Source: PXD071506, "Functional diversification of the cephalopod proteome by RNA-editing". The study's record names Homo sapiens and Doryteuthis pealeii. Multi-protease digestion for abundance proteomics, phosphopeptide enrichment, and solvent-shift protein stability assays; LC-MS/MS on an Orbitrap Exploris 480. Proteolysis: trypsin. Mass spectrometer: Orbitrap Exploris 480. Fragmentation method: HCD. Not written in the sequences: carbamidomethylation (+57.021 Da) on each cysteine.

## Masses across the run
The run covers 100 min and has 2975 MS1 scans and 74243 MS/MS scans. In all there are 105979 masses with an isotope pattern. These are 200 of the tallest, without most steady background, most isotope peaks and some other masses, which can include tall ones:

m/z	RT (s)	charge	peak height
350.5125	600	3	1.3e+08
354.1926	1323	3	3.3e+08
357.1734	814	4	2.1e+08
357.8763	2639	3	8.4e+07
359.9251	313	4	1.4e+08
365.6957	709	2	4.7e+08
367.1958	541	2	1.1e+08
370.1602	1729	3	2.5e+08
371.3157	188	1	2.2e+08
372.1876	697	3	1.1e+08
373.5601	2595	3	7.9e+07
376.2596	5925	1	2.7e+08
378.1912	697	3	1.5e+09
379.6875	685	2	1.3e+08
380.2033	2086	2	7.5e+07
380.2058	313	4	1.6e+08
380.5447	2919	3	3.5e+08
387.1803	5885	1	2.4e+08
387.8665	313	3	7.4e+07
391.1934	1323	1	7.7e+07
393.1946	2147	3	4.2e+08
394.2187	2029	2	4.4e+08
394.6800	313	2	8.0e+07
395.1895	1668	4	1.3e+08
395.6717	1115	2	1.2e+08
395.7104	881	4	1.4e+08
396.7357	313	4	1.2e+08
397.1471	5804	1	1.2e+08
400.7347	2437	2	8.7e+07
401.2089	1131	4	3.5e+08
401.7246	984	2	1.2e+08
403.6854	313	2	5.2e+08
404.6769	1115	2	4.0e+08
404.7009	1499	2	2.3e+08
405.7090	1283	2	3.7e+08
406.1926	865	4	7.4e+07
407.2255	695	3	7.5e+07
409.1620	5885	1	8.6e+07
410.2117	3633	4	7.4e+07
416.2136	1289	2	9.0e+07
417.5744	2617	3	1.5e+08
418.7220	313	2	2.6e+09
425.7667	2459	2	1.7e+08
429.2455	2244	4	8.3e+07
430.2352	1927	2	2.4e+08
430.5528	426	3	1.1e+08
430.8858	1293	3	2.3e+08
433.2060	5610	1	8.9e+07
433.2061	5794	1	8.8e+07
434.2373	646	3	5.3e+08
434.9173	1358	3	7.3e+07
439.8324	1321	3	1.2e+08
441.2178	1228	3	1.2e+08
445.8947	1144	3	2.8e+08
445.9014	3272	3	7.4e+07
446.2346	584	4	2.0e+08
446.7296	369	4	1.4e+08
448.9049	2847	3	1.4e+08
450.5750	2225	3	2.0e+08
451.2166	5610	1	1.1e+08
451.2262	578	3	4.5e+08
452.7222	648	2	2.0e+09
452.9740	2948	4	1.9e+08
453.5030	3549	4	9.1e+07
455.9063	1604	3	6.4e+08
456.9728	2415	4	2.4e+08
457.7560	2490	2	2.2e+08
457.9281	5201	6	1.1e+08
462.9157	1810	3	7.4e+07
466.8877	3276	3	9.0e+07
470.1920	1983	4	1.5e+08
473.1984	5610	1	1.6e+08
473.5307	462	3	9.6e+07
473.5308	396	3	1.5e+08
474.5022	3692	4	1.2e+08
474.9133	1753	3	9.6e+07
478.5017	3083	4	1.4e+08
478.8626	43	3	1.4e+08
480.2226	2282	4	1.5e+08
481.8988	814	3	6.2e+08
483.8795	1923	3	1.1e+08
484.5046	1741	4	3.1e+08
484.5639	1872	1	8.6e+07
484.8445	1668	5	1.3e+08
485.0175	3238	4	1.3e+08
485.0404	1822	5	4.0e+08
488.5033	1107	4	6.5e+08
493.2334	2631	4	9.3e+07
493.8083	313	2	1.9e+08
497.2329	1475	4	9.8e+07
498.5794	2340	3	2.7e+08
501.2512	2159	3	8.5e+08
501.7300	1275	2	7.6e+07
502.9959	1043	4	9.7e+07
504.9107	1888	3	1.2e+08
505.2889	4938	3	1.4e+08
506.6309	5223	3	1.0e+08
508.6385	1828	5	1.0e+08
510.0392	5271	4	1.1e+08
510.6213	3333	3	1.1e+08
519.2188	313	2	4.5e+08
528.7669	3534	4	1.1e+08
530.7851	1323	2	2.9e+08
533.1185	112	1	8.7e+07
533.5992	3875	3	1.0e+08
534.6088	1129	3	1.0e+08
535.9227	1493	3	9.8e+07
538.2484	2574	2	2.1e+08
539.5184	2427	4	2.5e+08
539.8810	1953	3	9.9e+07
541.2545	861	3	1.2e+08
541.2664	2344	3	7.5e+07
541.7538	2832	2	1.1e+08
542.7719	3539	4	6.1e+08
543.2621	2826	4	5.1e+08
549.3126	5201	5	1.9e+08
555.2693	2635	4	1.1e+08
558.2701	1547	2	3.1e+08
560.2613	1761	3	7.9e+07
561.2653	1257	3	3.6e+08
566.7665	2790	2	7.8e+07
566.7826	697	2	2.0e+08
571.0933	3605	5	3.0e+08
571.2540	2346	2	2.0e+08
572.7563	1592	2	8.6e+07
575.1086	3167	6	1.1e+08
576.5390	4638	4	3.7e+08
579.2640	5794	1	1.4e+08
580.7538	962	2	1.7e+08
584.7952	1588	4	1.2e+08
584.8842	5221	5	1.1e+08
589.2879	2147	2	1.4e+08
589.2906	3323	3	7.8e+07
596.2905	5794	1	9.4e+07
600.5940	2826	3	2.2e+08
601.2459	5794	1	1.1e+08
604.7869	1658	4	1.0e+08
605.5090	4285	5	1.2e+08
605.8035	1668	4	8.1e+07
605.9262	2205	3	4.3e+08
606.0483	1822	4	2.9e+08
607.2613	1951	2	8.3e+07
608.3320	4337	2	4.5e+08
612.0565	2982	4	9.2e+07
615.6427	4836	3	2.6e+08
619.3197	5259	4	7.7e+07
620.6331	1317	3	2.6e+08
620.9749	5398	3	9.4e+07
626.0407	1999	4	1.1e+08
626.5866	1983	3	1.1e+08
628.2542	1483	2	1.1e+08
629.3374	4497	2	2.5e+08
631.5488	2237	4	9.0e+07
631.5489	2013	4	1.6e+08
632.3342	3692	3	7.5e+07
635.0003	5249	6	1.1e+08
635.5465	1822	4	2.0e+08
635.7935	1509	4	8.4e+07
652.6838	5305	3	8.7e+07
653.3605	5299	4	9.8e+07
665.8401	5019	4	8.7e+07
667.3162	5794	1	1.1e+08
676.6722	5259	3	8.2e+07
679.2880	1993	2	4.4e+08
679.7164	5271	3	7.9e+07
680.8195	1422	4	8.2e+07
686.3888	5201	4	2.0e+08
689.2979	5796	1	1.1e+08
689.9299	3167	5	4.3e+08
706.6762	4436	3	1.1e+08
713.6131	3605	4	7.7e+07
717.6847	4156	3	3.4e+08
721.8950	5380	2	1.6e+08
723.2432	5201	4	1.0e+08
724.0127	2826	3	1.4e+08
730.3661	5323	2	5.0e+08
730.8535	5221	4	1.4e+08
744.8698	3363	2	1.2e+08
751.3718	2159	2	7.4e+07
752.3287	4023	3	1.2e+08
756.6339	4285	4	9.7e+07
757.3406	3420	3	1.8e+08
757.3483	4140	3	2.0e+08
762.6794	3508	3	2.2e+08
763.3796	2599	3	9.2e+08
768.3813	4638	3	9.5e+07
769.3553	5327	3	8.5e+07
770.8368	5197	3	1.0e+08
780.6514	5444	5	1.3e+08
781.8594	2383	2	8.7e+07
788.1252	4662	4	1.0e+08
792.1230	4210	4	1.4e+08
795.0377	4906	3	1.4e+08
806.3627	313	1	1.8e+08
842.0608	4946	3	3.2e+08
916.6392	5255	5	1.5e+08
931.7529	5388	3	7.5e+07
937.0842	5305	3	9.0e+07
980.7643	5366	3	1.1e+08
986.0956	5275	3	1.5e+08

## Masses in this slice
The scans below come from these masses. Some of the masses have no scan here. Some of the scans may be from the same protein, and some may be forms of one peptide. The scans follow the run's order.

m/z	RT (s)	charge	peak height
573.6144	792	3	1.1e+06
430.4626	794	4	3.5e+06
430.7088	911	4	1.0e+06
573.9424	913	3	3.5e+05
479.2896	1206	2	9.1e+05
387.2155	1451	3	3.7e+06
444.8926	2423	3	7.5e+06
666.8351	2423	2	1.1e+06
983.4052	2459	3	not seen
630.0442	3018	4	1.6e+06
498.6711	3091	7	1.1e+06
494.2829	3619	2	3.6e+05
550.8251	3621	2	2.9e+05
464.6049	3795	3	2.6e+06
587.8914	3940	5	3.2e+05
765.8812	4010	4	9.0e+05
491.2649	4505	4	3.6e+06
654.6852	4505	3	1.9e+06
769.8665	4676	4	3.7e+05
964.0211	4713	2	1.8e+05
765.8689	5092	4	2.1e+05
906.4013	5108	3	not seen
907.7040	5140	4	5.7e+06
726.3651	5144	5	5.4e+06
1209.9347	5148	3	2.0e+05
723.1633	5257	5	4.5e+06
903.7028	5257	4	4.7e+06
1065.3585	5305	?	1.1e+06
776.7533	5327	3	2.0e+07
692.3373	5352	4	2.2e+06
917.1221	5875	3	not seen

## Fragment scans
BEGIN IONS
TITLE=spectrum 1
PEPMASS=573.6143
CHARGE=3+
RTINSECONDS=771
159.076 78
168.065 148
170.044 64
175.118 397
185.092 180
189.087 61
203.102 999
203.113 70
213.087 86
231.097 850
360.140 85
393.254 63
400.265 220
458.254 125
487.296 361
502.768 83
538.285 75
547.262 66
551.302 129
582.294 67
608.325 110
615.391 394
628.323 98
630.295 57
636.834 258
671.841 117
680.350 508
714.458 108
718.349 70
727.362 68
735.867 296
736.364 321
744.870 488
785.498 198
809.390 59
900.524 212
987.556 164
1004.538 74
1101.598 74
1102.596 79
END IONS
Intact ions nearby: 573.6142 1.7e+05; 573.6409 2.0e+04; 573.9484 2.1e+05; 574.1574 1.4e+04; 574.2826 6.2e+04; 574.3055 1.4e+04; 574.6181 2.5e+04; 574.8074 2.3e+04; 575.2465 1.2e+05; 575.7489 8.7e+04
Peaks accounted for: 175.118 y1; 400.265 y3; 487.296 y4; 615.391 y5; 714.458 y6; 785.498 y7; 393.254 y7(2+); 900.524 y8; 987.556 y9; 1101.598 y10; 551.302 y10(2+); 608.325 y11(2+); 636.834 y12(2+); 680.350 y13(2+); 744.870 y14(2+); 809.390 y15(2+); 231.097 b2; 360.140 b3; 628.323 y12-NH3(2+); 671.841 y13-NH3(2+); 735.867 y14-H2O(2+); 736.364 y14-NH3(2+); 213.087 b2-H2O; 203.102 a2; 185.092 internal SP; 1102.596 y10 M+1
Best candidate: TEESGNNSDAVKSPKR, secure
Source protein: Anion exchange protein (Q8I8G6, Doryteuthis pealeii)

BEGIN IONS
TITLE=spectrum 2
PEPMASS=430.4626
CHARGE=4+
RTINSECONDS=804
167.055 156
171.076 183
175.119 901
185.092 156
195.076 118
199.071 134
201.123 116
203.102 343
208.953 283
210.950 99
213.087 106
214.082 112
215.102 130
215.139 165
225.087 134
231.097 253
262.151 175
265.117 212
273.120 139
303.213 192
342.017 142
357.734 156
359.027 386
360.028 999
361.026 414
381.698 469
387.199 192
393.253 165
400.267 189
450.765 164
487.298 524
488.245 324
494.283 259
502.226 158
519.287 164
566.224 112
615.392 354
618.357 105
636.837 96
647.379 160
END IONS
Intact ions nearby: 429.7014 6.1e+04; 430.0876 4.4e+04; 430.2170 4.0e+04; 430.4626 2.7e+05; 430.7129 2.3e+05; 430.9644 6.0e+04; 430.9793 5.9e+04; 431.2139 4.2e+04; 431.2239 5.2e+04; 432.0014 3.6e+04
The same neutral mass as scan 1, in a different charge state. Shared peaks include that scan's b2, y1, y3, y4, y5, y7(2+) and y12(2+).
Peaks accounted for: 175.119 y1; 303.213 y2; 400.267 y3; 487.298 y4; 615.392 y5; 357.734 y6(2+); 393.253 y7(2+); 450.765 y8(2+); 494.283 y9(2+); 636.837 y12(2+); 231.097 b2; 213.087 b2-H2O; 203.102 a2
Best candidate: TEESGNNSDAVKSPKR, secure
Source protein: Anion exchange protein (Q8I8G6, Doryteuthis pealeii)

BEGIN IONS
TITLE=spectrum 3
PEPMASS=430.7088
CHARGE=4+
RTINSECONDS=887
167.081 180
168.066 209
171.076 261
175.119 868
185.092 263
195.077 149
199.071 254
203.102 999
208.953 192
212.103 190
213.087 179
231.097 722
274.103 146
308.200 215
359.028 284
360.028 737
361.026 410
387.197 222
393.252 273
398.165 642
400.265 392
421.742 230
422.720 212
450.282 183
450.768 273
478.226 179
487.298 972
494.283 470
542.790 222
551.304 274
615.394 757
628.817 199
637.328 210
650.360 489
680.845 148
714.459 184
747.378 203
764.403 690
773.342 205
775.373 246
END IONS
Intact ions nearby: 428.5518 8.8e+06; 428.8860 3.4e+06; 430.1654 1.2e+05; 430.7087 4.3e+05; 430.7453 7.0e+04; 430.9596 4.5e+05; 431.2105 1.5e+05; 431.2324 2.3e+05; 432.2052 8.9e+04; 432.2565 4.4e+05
Against scan 2, the neutral mass is about 0.98 Da heavier. Recurring here: scan 2's b2, y1, y3, y4, y5, y7(2+), y8(2+) and y9(2+). Shifted by that mass, divided by the ion's charge: that scan's y12(2+) to 637.328.
Peaks accounted for: 175.119 y1; 400.265 y3; 487.298 y4; 615.394 y5; 308.200 y5(2+); 714.459 y6; 393.252 y7(2+); 450.768 y8(2+); 494.283 y9(2+); 551.304 y10(2+); 637.328 y12(2+); 680.845 y13(2+); 231.097 b2; 542.790 y10-NH3(2+); 628.817 y12-NH3(2+); 213.087 b2-H2O; 203.102 a2; 167.081 internal SP-H2O; 185.092 internal SP; 274.103 internal ESG
Best candidate: TEESGN(+0.98)NSDAVKSPKR, probable; TEESGNN(+0.98)SDAVKSPKR, outside chance
Localization is not certain.
Source protein: Anion exchange protein (Q8I8G6, Doryteuthis pealeii)

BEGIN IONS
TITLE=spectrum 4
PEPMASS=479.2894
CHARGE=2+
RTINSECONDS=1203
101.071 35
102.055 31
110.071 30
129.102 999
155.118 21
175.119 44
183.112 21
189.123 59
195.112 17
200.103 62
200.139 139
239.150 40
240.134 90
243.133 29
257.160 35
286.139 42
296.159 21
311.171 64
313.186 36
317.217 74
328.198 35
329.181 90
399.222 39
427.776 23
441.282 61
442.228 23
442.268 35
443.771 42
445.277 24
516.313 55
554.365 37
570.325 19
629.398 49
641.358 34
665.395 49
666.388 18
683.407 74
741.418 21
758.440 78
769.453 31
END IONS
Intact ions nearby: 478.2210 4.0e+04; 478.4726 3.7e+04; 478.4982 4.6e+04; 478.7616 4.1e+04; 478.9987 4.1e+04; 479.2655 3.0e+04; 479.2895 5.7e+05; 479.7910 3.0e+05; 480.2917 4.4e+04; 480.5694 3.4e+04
Peaks accounted for: 189.123 y2; 317.217 y3; 445.277 y4; 516.313 y5; 629.398 y6; 758.440 y7; 443.771 y8(2+); 200.139 b2; 329.181 b3; 442.268 b4; 641.358 b6; 769.453 b7; 741.418 y7-NH3; 183.112 b2-NH3; 311.171 b3-H2O; 313.186 internal IAQ; 328.198 internal AQK; 441.282 internal IAQK; 442.228 internal EIAQ; 101.071 Imm-Q; 102.055 Imm-E
Best candidate: AKEIAQKLG, secure
Source protein: 60S ribosomal protein L7a (Q66V63, Doryteuthis pealeii)

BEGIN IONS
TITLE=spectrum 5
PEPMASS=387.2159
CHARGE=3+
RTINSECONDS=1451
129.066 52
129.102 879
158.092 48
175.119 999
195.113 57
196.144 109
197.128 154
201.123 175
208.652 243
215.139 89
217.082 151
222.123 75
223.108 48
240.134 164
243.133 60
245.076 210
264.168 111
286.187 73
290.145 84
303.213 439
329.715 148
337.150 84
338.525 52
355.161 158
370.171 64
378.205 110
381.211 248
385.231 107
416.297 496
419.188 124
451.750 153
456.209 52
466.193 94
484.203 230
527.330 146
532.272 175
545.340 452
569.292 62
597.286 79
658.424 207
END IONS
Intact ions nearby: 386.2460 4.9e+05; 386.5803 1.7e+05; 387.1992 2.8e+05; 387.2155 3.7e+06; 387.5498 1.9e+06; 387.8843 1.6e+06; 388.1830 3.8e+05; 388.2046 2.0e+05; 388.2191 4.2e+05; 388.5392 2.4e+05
Peaks accounted for: 303.213 y2; 416.297 y3; 208.652 y3(2+); 545.340 y4; 658.424 y5; 329.715 y5(2+); 451.750 y7(2+); 129.102 y1-H2O; 286.187 y2-NH3; 527.330 y4-H2O; 264.168 y4-H2O(2+); 385.231 y6-H2O(2+); 240.134 b2-H2O; 355.161 b3-H2O; 484.203 b4-H2O; 597.286 b5-H2O; 381.211 parent-H2O(3+); 215.139 internal EL-CO; 217.082 internal ED-CO; 243.133 internal EL; 245.076 internal ED
Best candidate: KEDELELRK, probable; EKDELELRK, outside chance
The peaks leave doubt about the order of one residue pair.
Source protein: E3 ubiquitin-protein ligase SH3RF1 (SH3RF1, Q7Z6J0, Homo sapiens)

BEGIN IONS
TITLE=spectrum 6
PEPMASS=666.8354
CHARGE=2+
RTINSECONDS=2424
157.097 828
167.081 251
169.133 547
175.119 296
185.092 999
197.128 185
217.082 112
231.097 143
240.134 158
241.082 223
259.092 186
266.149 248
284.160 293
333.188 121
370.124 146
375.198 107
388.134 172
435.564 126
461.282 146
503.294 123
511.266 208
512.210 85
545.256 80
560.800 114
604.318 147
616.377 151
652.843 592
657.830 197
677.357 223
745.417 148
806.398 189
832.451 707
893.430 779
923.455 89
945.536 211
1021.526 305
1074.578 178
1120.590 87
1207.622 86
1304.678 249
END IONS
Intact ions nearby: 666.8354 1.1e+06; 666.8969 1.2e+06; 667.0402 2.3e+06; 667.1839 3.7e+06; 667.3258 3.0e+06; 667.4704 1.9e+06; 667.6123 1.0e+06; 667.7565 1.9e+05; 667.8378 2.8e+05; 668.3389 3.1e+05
Peaks accounted for: 175.119 y1; 375.198 y3; 503.294 y4; 616.377 y5; 745.417 y6; 832.451 y7; 945.536 y8; 1074.578 y9; 259.092 b2; 388.134 b3; 241.082 b2-H2O; 370.124 b3-H2O; 231.097 a2; 657.830 parent-H2O(2+)
Best candidate: EEEISELKAER, secure
Source protein: Liprin-alpha-4 (PPFIA4, O75335, Homo sapiens) (or a close relative)

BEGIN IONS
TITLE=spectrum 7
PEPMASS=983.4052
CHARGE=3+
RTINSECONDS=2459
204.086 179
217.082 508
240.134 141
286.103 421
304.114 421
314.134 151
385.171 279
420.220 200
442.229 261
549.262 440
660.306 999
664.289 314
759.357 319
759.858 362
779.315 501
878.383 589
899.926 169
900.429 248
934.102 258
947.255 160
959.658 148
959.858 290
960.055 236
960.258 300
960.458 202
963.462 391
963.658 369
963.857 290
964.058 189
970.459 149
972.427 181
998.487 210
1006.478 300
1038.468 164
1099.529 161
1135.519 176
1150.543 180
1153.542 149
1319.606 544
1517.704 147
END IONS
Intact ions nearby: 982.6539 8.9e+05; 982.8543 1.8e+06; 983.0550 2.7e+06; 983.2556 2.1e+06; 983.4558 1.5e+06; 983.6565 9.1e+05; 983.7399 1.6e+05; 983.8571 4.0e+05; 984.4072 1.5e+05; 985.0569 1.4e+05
Peaks accounted for: no ion series assigned
Best candidate: no reliable match

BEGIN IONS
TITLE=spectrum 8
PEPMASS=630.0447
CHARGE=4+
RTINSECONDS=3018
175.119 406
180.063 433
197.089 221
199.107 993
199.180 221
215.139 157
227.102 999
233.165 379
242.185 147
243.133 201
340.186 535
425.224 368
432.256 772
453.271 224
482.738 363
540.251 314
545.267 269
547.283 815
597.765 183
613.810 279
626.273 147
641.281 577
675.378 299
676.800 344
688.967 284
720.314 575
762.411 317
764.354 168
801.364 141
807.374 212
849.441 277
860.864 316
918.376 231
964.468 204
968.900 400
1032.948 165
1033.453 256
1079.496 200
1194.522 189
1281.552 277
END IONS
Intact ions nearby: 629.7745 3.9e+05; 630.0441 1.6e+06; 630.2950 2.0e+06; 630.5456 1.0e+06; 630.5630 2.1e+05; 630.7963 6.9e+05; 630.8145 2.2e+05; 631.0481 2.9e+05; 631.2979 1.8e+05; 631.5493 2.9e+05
Peaks accounted for: 675.378 y6; 762.411 y7; 849.441 y8; 425.224 y8(2+); 676.800 y12(2+); 720.314 y13(2+); 242.185 b2
Best candidate: LKQT(+79.97)IKNGDSQHS(+79.97)ASSANVFPK, uncertain; LKQTIKNGDS(+79.97)QHS(+79.97)ASSANVFPK, outside chance; LKQT(+79.97)IKNGDS(+79.97)QHSASSANVFPK, outside chance
Localization is not certain.
Source protein: Protein TASOR 2 (TASOR2, Q5VWN6, Homo sapiens), if the peptide is right

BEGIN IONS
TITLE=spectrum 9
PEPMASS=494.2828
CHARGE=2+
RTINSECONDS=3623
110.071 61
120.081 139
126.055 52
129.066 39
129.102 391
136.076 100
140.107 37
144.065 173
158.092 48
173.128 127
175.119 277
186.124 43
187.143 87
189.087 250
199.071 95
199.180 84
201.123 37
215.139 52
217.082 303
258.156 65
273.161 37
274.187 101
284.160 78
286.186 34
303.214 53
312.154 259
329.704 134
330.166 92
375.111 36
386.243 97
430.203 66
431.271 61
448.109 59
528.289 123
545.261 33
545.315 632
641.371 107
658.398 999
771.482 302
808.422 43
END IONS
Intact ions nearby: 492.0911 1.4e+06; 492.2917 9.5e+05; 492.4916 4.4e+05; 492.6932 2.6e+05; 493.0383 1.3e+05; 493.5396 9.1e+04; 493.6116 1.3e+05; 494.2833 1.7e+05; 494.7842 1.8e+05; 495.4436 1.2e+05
Peaks accounted for: 175.119 y1; 303.214 y2; 431.271 y3; 545.315 y4; 273.161 y4(2+); 658.398 y5; 329.704 y5(2+); 771.482 y6; 386.243 y6(2+); 217.082 b2; 330.166 b3; 158.092 y1-NH3; 286.186 y2-NH3; 528.289 y4-NH3; 641.371 y5-NH3; 199.071 b2-H2O; 312.154 b3-H2O; 189.087 a2; 187.143 internal TI-CO; 215.139 internal TI
Best candidate: DTIINQKR, secure
Source protein: ATP synthase F(1) complex subunit alpha, mitochondrial (ATP5F1A, P25705, Homo sapiens)

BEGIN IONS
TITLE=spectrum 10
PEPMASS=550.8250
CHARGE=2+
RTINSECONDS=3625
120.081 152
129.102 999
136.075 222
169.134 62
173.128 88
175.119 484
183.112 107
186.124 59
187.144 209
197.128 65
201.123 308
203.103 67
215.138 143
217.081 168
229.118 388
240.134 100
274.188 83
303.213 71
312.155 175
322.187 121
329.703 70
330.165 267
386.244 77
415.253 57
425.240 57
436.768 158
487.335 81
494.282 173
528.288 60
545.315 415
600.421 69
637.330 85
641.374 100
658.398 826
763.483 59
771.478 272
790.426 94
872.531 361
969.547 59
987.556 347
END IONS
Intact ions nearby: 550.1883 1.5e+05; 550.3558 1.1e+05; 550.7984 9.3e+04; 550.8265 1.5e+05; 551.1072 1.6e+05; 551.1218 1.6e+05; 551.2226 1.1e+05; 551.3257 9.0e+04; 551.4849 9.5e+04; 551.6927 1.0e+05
Against scan 9, the neutral mass is about 113.08 Da heavier. The peaks in common include scan 9's y1, y2, y4, y5, y5(2+), y6 and y6(2+). Shifted by that mass: that scan's b2 to 330.165 (b3 here).
Peaks accounted for: 175.119 y1; 303.213 y2; 545.315 y4; 658.398 y5; 329.703 y5(2+); 771.478 y6; 386.244 y6(2+); 872.531 y7; 436.768 y7(2+); 987.556 y8; 494.282 y8(2+); 229.118 b2; 330.165 b3; 528.288 y4-NH3; 641.374 y5-NH3; 969.547 y8-H2O; 312.155 b3-H2O; 425.240 b4-H2O; 201.123 a2; 187.144 internal TI-CO; 197.128 internal TI-H2O; 215.138 internal TI; 217.081 internal DT
Best candidate: IDTIINQKR, secure
Source protein: ATP synthase F(1) complex subunit alpha, mitochondrial (ATP5F1A, P25705, Homo sapiens)

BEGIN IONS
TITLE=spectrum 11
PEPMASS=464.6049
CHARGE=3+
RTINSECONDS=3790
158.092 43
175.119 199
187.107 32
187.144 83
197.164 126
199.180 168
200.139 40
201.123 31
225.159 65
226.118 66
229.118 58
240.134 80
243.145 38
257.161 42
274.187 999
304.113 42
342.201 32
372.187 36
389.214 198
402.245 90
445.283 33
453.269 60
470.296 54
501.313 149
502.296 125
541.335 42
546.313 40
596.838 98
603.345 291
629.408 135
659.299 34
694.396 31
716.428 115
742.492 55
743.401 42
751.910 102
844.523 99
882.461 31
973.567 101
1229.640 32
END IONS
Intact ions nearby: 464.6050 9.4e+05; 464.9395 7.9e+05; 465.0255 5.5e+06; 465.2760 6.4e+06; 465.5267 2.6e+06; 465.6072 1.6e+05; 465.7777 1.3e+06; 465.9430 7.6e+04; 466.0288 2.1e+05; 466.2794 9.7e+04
Peaks accounted for: 175.119 y1; 402.245 y3; 501.313 y4; 629.408 y5; 742.492 y6; 445.283 y7(2+); 546.313 y9(2+); 596.838 y10(2+); 200.139 b2; 158.092 y1-NH3; 304.113 internal TSD
Best candidate: AKTSDFLKVLNR, secure
Source protein: Actin-related protein 2/3 complex subunit 2 (ARPC2, O15144, Homo sapiens)

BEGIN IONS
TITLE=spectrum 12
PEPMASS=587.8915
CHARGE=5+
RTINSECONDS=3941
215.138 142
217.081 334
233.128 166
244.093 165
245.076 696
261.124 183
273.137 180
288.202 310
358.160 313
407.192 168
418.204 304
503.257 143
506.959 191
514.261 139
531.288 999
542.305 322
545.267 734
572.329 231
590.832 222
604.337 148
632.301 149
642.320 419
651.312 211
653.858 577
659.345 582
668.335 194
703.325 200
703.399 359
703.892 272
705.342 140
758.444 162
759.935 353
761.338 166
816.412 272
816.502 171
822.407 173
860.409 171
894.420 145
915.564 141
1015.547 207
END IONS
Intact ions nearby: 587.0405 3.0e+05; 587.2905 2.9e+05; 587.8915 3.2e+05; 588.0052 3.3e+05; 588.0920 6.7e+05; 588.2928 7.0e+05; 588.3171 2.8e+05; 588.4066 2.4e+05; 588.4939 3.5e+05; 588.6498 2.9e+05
Peaks accounted for: no ion series assigned
Best candidate: not identified

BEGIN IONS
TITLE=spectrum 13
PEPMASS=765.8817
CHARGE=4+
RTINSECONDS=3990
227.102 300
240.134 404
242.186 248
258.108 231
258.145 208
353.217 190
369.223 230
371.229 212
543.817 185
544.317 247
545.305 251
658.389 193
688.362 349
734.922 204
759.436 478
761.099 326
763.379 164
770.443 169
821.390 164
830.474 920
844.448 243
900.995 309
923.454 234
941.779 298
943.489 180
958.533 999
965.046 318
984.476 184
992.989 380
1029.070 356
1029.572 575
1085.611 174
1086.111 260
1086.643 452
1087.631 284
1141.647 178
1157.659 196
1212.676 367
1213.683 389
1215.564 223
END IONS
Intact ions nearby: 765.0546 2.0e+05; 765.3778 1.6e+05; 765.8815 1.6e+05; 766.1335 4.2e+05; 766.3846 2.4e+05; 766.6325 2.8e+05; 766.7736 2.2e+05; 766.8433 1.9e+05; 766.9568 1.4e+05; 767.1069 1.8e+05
Peaks accounted for: no ion series assigned
Best candidate: unidentified

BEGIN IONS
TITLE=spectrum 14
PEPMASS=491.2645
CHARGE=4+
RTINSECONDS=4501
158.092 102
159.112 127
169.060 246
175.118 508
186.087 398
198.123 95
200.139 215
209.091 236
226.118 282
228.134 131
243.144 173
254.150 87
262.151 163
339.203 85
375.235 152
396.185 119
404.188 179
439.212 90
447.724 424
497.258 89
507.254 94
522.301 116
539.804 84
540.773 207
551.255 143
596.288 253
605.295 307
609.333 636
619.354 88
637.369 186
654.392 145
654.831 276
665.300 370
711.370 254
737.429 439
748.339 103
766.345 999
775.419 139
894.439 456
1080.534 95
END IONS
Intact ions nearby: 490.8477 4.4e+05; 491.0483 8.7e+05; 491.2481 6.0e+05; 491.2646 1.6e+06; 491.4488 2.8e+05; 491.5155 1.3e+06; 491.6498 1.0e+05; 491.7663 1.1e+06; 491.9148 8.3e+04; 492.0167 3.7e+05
Peaks accounted for: 175.118 y1; 404.188 y3; 551.255 y4; 665.300 y5; 766.345 y6; 894.439 y7; 447.724 y7(2+); 497.258 y8(2+); 1080.534 y9; 540.773 y9(2+); 605.295 y10(2+); 654.831 y11(2+); 711.370 y12(2+); 775.419 y13(2+); 186.087 b2; 654.392 b6; 748.339 y6-H2O; 439.212 y7-NH3(2+); 596.288 y10-H2O(2+); 169.060 b2-NH3; 396.185 b4-NH3; 262.151 b5-H2O(2+); 637.369 b6-NH3; 158.092 a2; 200.139 internal NL-CO; 228.134 internal NL; 243.144 internal NK
Best candidate: ANLNKLVESVKTNFNDR, secure
Source protein: 60S ribosomal protein L7a (Q66V63, Doryteuthis pealeii)

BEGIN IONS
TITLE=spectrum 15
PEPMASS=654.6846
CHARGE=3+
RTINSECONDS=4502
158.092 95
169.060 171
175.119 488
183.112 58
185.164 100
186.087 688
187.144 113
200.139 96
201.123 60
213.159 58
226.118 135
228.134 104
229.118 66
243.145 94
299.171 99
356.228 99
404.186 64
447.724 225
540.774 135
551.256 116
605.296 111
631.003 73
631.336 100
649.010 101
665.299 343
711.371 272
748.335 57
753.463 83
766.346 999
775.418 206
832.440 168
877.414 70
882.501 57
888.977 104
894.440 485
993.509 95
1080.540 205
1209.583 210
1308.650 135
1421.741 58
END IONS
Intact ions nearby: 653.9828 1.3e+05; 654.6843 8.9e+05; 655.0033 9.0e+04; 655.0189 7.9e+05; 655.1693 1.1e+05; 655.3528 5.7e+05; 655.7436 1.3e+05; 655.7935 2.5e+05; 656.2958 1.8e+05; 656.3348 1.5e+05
The same neutral mass as scan 14, in a different charge state and at about the same time. Recurring here: that scan's y6, y7, y7(2+), y9, y9(2+), y10(2+), y12(2+) and y13(2+).
Peaks accounted for: 175.119 y1; 404.186 y3; 551.256 y4; 665.299 y5; 766.346 y6; 894.440 y7; 447.724 y7(2+); 993.509 y8; 1080.540 y9; 540.774 y9(2+); 1209.583 y10; 605.296 y10(2+); 1308.650 y11; 1421.741 y12; 711.371 y12(2+); 775.418 y13(2+); 832.440 y14(2+); 888.977 y15(2+); 631.003 y16(3+); 186.087 b2; 299.171 b3; 753.463 b7; 882.501 b8; 748.335 y6-H2O; 877.414 y7-NH3; 169.060 b2-NH3; 158.092 a2; 649.010 parent-NH3(3+); 185.164 internal LV-CO; 200.139 internal NL-CO; 201.123 internal VE-CO; 213.159 internal LV; 228.134 internal NL; 229.118 internal VE; 243.145 internal NK; 356.228 internal LNK; 631.336 y16(3+) M+1
Best candidate: ANLNKLVESVKTNFNDR, secure
Source protein: 60S ribosomal protein L7a (Q66V63, Doryteuthis pealeii)

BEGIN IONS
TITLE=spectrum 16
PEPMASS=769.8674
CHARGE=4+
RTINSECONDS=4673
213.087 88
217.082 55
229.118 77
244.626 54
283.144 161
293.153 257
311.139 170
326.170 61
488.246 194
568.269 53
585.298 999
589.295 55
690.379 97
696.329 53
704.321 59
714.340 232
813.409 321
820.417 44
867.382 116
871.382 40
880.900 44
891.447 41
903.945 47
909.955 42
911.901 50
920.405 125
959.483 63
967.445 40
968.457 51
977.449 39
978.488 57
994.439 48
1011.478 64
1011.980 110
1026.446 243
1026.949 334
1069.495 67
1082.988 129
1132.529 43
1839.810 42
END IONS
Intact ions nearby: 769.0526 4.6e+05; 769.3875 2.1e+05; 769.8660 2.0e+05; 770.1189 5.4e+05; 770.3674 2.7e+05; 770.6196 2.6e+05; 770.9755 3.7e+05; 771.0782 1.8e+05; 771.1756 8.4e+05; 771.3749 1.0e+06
Peaks accounted for: 488.246 y4; 244.626 y4(2+); 585.298 y5; 293.153 y5(2+); 714.340 y6; 813.409 y7; 311.139 b2; 1839.810 b15; 920.405 b15(2+); 1026.446 b17(2+); 1082.988 b18(2+); 1132.529 b19(2+); 568.269 y5-NH3; 696.329 y6-H2O; 911.901 b15-NH3(2+); 283.144 a2; 213.087 internal PD; 217.082 internal ES; 229.118 internal ID; 326.170 internal PDI; 1026.949 b17(2+) M+1
Best candidate: FYIDESEEKEHLM(+15.99)TAPDIVVEPPSER, probable
Source protein: Anion exchange protein (Q8I8G6, Doryteuthis pealeii)

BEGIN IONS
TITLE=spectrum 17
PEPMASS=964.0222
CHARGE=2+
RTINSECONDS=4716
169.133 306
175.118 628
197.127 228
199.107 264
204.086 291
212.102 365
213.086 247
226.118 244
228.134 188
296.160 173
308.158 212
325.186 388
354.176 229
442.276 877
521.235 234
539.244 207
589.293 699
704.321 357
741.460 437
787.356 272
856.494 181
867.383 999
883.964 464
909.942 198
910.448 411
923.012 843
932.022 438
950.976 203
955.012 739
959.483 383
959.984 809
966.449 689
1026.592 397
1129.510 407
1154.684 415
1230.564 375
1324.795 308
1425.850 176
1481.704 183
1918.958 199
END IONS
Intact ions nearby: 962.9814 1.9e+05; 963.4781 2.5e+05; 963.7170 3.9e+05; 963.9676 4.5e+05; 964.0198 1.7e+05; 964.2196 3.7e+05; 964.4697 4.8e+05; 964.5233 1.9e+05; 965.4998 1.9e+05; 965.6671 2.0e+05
Peaks accounted for: 175.118 y1; 442.276 y4; 741.460 y7; 856.494 y8; 1026.592 y10; 1154.684 y11; 1324.795 y13; 1425.850 y14; 539.244 b5-CH4SO; 199.107 a2; 932.022 parent-CH4SO(2+); 955.012 parent-H2O(2+)
Best candidate: EPM(+15.99)QTGIKAVDSLVPIGR, probable
Source protein: ATP synthase F(1) complex subunit alpha, mitochondrial (ATP5F1A, P25705, Homo sapiens)

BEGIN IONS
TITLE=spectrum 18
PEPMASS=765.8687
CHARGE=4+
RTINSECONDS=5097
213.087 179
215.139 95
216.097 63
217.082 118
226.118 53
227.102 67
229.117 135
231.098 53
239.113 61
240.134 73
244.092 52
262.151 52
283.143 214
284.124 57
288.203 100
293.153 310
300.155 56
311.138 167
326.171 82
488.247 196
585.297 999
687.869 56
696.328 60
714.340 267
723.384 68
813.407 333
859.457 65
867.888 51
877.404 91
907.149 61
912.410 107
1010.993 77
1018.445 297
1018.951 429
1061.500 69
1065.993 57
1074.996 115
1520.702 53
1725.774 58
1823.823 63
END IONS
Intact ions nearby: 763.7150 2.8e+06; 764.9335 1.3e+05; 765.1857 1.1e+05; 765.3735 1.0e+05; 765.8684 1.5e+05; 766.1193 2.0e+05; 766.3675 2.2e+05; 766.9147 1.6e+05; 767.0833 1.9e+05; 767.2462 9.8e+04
Compared with scan 16, the neutral mass is about 15.99 Da lighter. Shared peaks include that scan's b2, y4, y5, y5(2+), y6 and y7. Shifted by that mass, divided by the ion's charge: that scan's b15 to 1823.823, b15(2+) to 912.410, b17(2+) to 1018.445, b18(2+) to 1074.996.
Peaks accounted for: 488.247 y4; 585.297 y5; 293.153 y5(2+); 714.340 y6; 813.407 y7; 311.138 b2; 1520.702 b12; 1823.823 b15; 912.410 b15(2+); 1018.445 b17(2+); 1074.996 b18(2+); 696.328 y6-H2O; 867.888 b14-H2O(2+); 1065.993 b18-H2O(2+); 283.143 a2; 213.087 internal PD; 217.082 internal ES; 227.102 internal EP; 229.117 internal ID; 284.124 internal APD; 326.171 internal PDI; 1018.951 b17(2+) M+1
Best candidate: FYIDESEEKEHLMTAPDIVVEPPSER, probable
Source protein: Anion exchange protein (Q8I8G6, Doryteuthis pealeii)

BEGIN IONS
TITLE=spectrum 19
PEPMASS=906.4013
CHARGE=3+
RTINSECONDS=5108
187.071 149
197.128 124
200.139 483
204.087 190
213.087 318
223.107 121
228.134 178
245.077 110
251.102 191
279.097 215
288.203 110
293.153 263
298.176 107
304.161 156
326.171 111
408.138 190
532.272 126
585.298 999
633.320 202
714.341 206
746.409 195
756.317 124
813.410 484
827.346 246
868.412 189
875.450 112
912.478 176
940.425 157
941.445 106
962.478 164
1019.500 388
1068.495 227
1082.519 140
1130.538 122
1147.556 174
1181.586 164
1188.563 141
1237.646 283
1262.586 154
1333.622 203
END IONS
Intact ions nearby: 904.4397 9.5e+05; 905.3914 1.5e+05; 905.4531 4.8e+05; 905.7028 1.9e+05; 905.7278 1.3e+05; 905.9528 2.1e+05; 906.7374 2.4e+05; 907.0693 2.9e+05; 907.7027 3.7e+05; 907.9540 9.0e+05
Peaks accounted for: 304.161 y2; 585.298 y5; 293.153 y5(2+); 714.341 y6; 813.410 y7; 912.478 y8; 1237.646 y11; 245.077 b2; 326.171 internal PDI
Best candidate: DES(+79.97)EEKEHLMTAPDIVVEPPSER, uncertain; DESEEKEHLMT(+79.97)APDIVVEPPSER, uncertain
Localization is not certain.
Source protein: Anion exchange protein (Q8I8G6, Doryteuthis pealeii)

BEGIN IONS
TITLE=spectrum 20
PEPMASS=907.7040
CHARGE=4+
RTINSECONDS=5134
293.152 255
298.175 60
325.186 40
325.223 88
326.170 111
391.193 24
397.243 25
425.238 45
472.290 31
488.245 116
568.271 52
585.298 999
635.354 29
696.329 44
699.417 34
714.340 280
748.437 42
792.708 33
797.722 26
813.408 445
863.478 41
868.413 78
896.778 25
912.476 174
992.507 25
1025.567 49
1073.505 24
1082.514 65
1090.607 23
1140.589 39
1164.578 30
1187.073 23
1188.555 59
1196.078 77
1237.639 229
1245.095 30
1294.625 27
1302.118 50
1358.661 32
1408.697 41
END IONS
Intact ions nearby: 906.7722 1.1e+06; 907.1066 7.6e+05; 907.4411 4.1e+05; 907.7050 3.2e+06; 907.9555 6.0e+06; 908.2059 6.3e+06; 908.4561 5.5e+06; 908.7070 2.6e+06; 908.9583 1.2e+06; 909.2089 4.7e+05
Relative to scan 16, the neutral mass is about 551.35 Da heavier. Shared peaks include scan 16's y4, y5, y5(2+), y6 and y7. Shifted by that mass, divided by the ion's charge: scan 16's b15(2+) to 1196.078 (b20(2+) here), b17(2+) to 1302.118 (b22(2+) here), b18(2+) to 1358.661 (b23(2+) here).
Peaks accounted for: 391.193 y3; 488.245 y4; 585.298 y5; 293.152 y5(2+); 714.340 y6; 813.408 y7; 912.476 y8; 1025.567 y9; 1140.589 y10; 1237.639 y11; 325.186 b3; 699.417 b6; 1196.078 b20(2+); 797.722 b20(3+); 1302.118 b22(2+); 868.413 b22(3+); 1358.661 b23(2+); 568.271 y5-NH3; 696.329 y6-H2O; 1187.073 b20-H2O(2+); 325.223 internal PVK; 326.170 internal PDI; 425.238 internal PDIV; 472.290 internal PVKF; 635.354 internal PVKFY; 748.437 internal PVKFYI
Best candidate: NLPVKFYIDESEEKEHLM(+15.99)TAPDIVVEPPSER, probable
Source protein: Anion exchange protein (Q8I8G6, Doryteuthis pealeii)

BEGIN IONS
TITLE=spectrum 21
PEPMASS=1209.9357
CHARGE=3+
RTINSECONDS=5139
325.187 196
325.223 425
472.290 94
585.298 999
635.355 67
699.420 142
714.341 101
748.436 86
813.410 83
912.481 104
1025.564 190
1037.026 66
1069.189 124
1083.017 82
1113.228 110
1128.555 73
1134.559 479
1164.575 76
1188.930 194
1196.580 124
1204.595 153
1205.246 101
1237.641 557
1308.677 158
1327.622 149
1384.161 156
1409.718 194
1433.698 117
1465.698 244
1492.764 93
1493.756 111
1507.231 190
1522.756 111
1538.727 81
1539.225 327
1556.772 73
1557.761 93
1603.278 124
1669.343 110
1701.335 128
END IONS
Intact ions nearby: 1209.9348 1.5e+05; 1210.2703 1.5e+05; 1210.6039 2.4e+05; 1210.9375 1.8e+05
Same neutral mass as scan 20, in a different charge state and at about the same time. The peaks in common include scan 20's b3, b6, y5, y6, y7, y8, y9 and y11.
Peaks accounted for: 585.298 y5; 714.341 y6; 813.410 y7; 912.481 y8; 1025.564 y9; 1237.641 y11; 1308.677 y12; 1409.718 y13; 1556.772 y14; 1538.727 y26(2+); 325.187 b3; 699.420 b6; 1492.764 y14-CH4SO; 325.223 internal PVK; 472.290 internal PVKF; 635.355 internal PVKFY; 748.436 internal PVKFYI; 1493.756 y14-CH4SO M+1
Best candidate: NLPVKFYIDESEEKEHLM(+15.99)TAPDIVVEPPSER, probable
Source protein: Anion exchange protein (Q8I8G6, Doryteuthis pealeii)

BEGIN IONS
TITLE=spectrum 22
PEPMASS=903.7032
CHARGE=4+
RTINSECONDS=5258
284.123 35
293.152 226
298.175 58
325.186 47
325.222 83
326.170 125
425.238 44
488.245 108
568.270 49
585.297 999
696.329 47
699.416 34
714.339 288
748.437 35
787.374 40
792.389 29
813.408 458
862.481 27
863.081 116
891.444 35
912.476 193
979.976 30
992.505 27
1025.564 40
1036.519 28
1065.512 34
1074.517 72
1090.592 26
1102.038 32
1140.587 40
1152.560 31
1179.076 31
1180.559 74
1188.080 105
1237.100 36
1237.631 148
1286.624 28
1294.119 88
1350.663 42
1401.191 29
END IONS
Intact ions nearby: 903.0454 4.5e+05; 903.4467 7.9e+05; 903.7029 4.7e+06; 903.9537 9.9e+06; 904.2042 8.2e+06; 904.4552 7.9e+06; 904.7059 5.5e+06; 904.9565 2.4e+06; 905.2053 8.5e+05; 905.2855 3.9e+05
Relative to scan 21, this peptide measures about 16.00 Da lighter. Recurring here: scan 21's b3, b6, y5, y6, y7, y8, y9 and y11.
Peaks accounted for: 488.245 y4; 585.297 y5; 293.152 y5(2+); 714.339 y6; 813.408 y7; 912.476 y8; 1025.564 y9; 1140.587 y10; 1237.631 y11; 325.186 b3; 699.416 b6; 862.481 b7; 1090.592 b9; 979.976 b16(2+); 1036.519 b17(2+); 1102.038 b18(2+); 1152.560 b19(2+); 1188.080 b20(2+); 792.389 b20(3+); 1294.119 b22(2+); 863.081 b22(3+); 1350.663 b23(2+); 568.270 y5-NH3; 696.329 y6-H2O; 1179.076 b20-H2O(2+); 284.123 internal APD; 325.222 internal PVK; 326.170 internal PDI; 425.238 internal PDIV; 748.437 internal PVKFYI
Best candidate: NLPVKFYIDESEEKEHLMTAPDIVVEPPSER, secure
Source protein: Anion exchange protein (Q8I8G6, Doryteuthis pealeii)

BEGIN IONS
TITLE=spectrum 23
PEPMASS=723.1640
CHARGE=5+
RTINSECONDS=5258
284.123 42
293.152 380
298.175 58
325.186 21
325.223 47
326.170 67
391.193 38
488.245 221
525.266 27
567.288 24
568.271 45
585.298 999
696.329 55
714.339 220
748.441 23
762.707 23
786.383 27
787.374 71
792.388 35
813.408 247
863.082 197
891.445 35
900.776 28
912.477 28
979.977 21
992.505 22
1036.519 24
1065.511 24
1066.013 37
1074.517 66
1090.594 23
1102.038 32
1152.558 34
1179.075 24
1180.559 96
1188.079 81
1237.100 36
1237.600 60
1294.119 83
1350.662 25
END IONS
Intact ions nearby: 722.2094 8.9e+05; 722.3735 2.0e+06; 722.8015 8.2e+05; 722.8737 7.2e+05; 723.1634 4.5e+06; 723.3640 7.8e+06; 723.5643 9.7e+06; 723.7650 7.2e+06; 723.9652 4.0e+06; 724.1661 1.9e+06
Same neutral mass as scan 22, at another charge and at about the same time. Recurring here: that scan's b22(3+), b23(2+), y4, y5, y5(2+), y6, y7 and y8.
Peaks accounted for: 391.193 y3; 488.245 y4; 585.298 y5; 293.152 y5(2+); 714.339 y6; 813.408 y7; 912.477 y8; 325.186 b3; 1090.594 b9; 979.977 b16(2+); 1036.519 b17(2+); 1102.038 b18(2+); 1152.558 b19(2+); 1188.079 b20(2+); 792.388 b20(3+); 1294.119 b22(2+); 863.082 b22(3+); 1350.662 b23(2+); 900.776 b23(3+); 567.288 y5-H2O; 568.271 y5-NH3; 696.329 y6-H2O; 1179.075 b20-H2O(2+); 284.123 internal APD; 325.223 internal PVK; 326.170 internal PDI; 748.441 internal PVKFYI
Best candidate: NLPVKFYIDESEEKEHLMTAPDIVVEPPSER, probable
Source protein: Anion exchange protein (Q8I8G6, Doryteuthis pealeii)

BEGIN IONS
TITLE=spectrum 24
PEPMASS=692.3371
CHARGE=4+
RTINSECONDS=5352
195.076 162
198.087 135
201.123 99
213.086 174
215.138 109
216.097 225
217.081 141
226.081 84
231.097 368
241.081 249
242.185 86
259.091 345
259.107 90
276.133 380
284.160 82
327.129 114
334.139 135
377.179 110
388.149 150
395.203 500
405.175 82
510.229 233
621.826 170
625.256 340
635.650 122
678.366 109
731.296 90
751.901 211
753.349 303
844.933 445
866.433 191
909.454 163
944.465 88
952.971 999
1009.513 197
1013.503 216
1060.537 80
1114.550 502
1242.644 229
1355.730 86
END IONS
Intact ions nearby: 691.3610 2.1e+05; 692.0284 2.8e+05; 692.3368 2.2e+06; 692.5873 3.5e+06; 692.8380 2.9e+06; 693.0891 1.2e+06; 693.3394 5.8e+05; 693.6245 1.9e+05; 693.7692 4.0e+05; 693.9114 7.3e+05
Peaks accounted for: no ion series assigned
Best candidate: none found

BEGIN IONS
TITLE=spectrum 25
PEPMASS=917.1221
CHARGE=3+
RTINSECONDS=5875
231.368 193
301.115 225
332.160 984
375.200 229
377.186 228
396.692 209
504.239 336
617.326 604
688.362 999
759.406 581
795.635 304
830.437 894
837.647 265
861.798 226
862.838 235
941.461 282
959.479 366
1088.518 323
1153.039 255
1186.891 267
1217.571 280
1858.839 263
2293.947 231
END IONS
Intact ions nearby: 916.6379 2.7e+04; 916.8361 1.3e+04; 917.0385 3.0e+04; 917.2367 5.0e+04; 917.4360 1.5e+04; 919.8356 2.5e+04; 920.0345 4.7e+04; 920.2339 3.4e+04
Peaks accounted for: no ion series assigned
Best candidate: unassigned

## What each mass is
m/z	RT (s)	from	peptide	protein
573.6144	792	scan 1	TEESGNNSDAVKSPKR	Anion exchange protein (Q8I8G6)
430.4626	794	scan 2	TEESGNNSDAVKSPKR	Anion exchange protein (Q8I8G6)
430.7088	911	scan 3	TEESGN(+0.98)NSDAVKSPKR (site uncertain)	Anion exchange protein (Q8I8G6)
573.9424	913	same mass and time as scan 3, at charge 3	TEESGN(+0.98)NSDAVKSPKR (site uncertain)	Anion exchange protein (Q8I8G6)
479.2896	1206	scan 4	AKEIAQKLG	60S ribosomal protein L7a (Q66V63)
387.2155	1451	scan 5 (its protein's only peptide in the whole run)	KEDELELRK	SH3RF1 (rests on one peptide)
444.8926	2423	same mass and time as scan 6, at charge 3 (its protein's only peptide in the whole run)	EEEISELKAER	PPFIA4 (or a close relative) (rests on one peptide)
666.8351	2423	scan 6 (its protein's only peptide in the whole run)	EEEISELKAER	PPFIA4 (or a close relative) (rests on one peptide)
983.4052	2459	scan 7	unlabelled	-
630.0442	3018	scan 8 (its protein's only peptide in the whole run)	LKQT(+79.97)IKNGDSQHS(+79.97)ASSANVFPK (uncertain)	TASOR2, if the peptide is right (rests on one peptide)
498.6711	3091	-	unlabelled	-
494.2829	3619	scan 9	DTIINQKR	ATP5F1A
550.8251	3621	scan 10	IDTIINQKR	ATP5F1A
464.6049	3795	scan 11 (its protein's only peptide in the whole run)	AKTSDFLKVLNR	ARPC2 (rests on one peptide)
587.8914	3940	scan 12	unlabelled	-
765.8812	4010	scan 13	unlabelled	-
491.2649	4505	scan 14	ANLNKLVESVKTNFNDR	60S ribosomal protein L7a (Q66V63)
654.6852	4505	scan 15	ANLNKLVESVKTNFNDR	60S ribosomal protein L7a (Q66V63)
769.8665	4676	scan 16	FYIDESEEKEHLM(+15.99)TAPDIVVEPPSER	Anion exchange protein (Q8I8G6)
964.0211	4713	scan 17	EPM(+15.99)QTGIKAVDSLVPIGR	ATP5F1A
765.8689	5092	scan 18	FYIDESEEKEHLMTAPDIVVEPPSER	Anion exchange protein (Q8I8G6)
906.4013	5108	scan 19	DES(+79.97)EEKEHLMTAPDIVVEPPSER (site uncertain)	Anion exchange protein (Q8I8G6)
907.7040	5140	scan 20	NLPVKFYIDESEEKEHLM(+15.99)TAPDIVVEPPSER	Anion exchange protein (Q8I8G6)
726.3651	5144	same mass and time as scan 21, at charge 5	NLPVKFYIDESEEKEHLM(+15.99)TAPDIVVEPPSER	Anion exchange protein (Q8I8G6)
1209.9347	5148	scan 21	NLPVKFYIDESEEKEHLM(+15.99)TAPDIVVEPPSER	Anion exchange protein (Q8I8G6)
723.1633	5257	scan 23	NLPVKFYIDESEEKEHLMTAPDIVVEPPSER	Anion exchange protein (Q8I8G6)
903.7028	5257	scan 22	NLPVKFYIDESEEKEHLMTAPDIVVEPPSER	Anion exchange protein (Q8I8G6)
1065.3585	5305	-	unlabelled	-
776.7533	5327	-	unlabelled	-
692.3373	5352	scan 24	unlabelled	-
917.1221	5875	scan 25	unlabelled	-

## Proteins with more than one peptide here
- Scans 1, 2, 3, 16, 18, 19, 20, 21, 22 and 23: 4 peptides of Anion exchange protein (Q8I8G6, Doryteuthis pealeii). These scans cover residues 1146-1161 and 1163-1193 of its 1198 residues.
- Scans 4, 14 and 15: 2 peptides of 60S ribosomal protein L7a (Q66V63, Doryteuthis pealeii). These scans cover residues 218-234 and 263-271 of its 271 residues.
- Scans 9, 10 and 17: 3 peptides of ATP synthase F(1) complex subunit alpha, mitochondrial (ATP5F1A, P25705, Homo sapiens). These scans cover residues 187-204 and 223-231 of its 553 residues.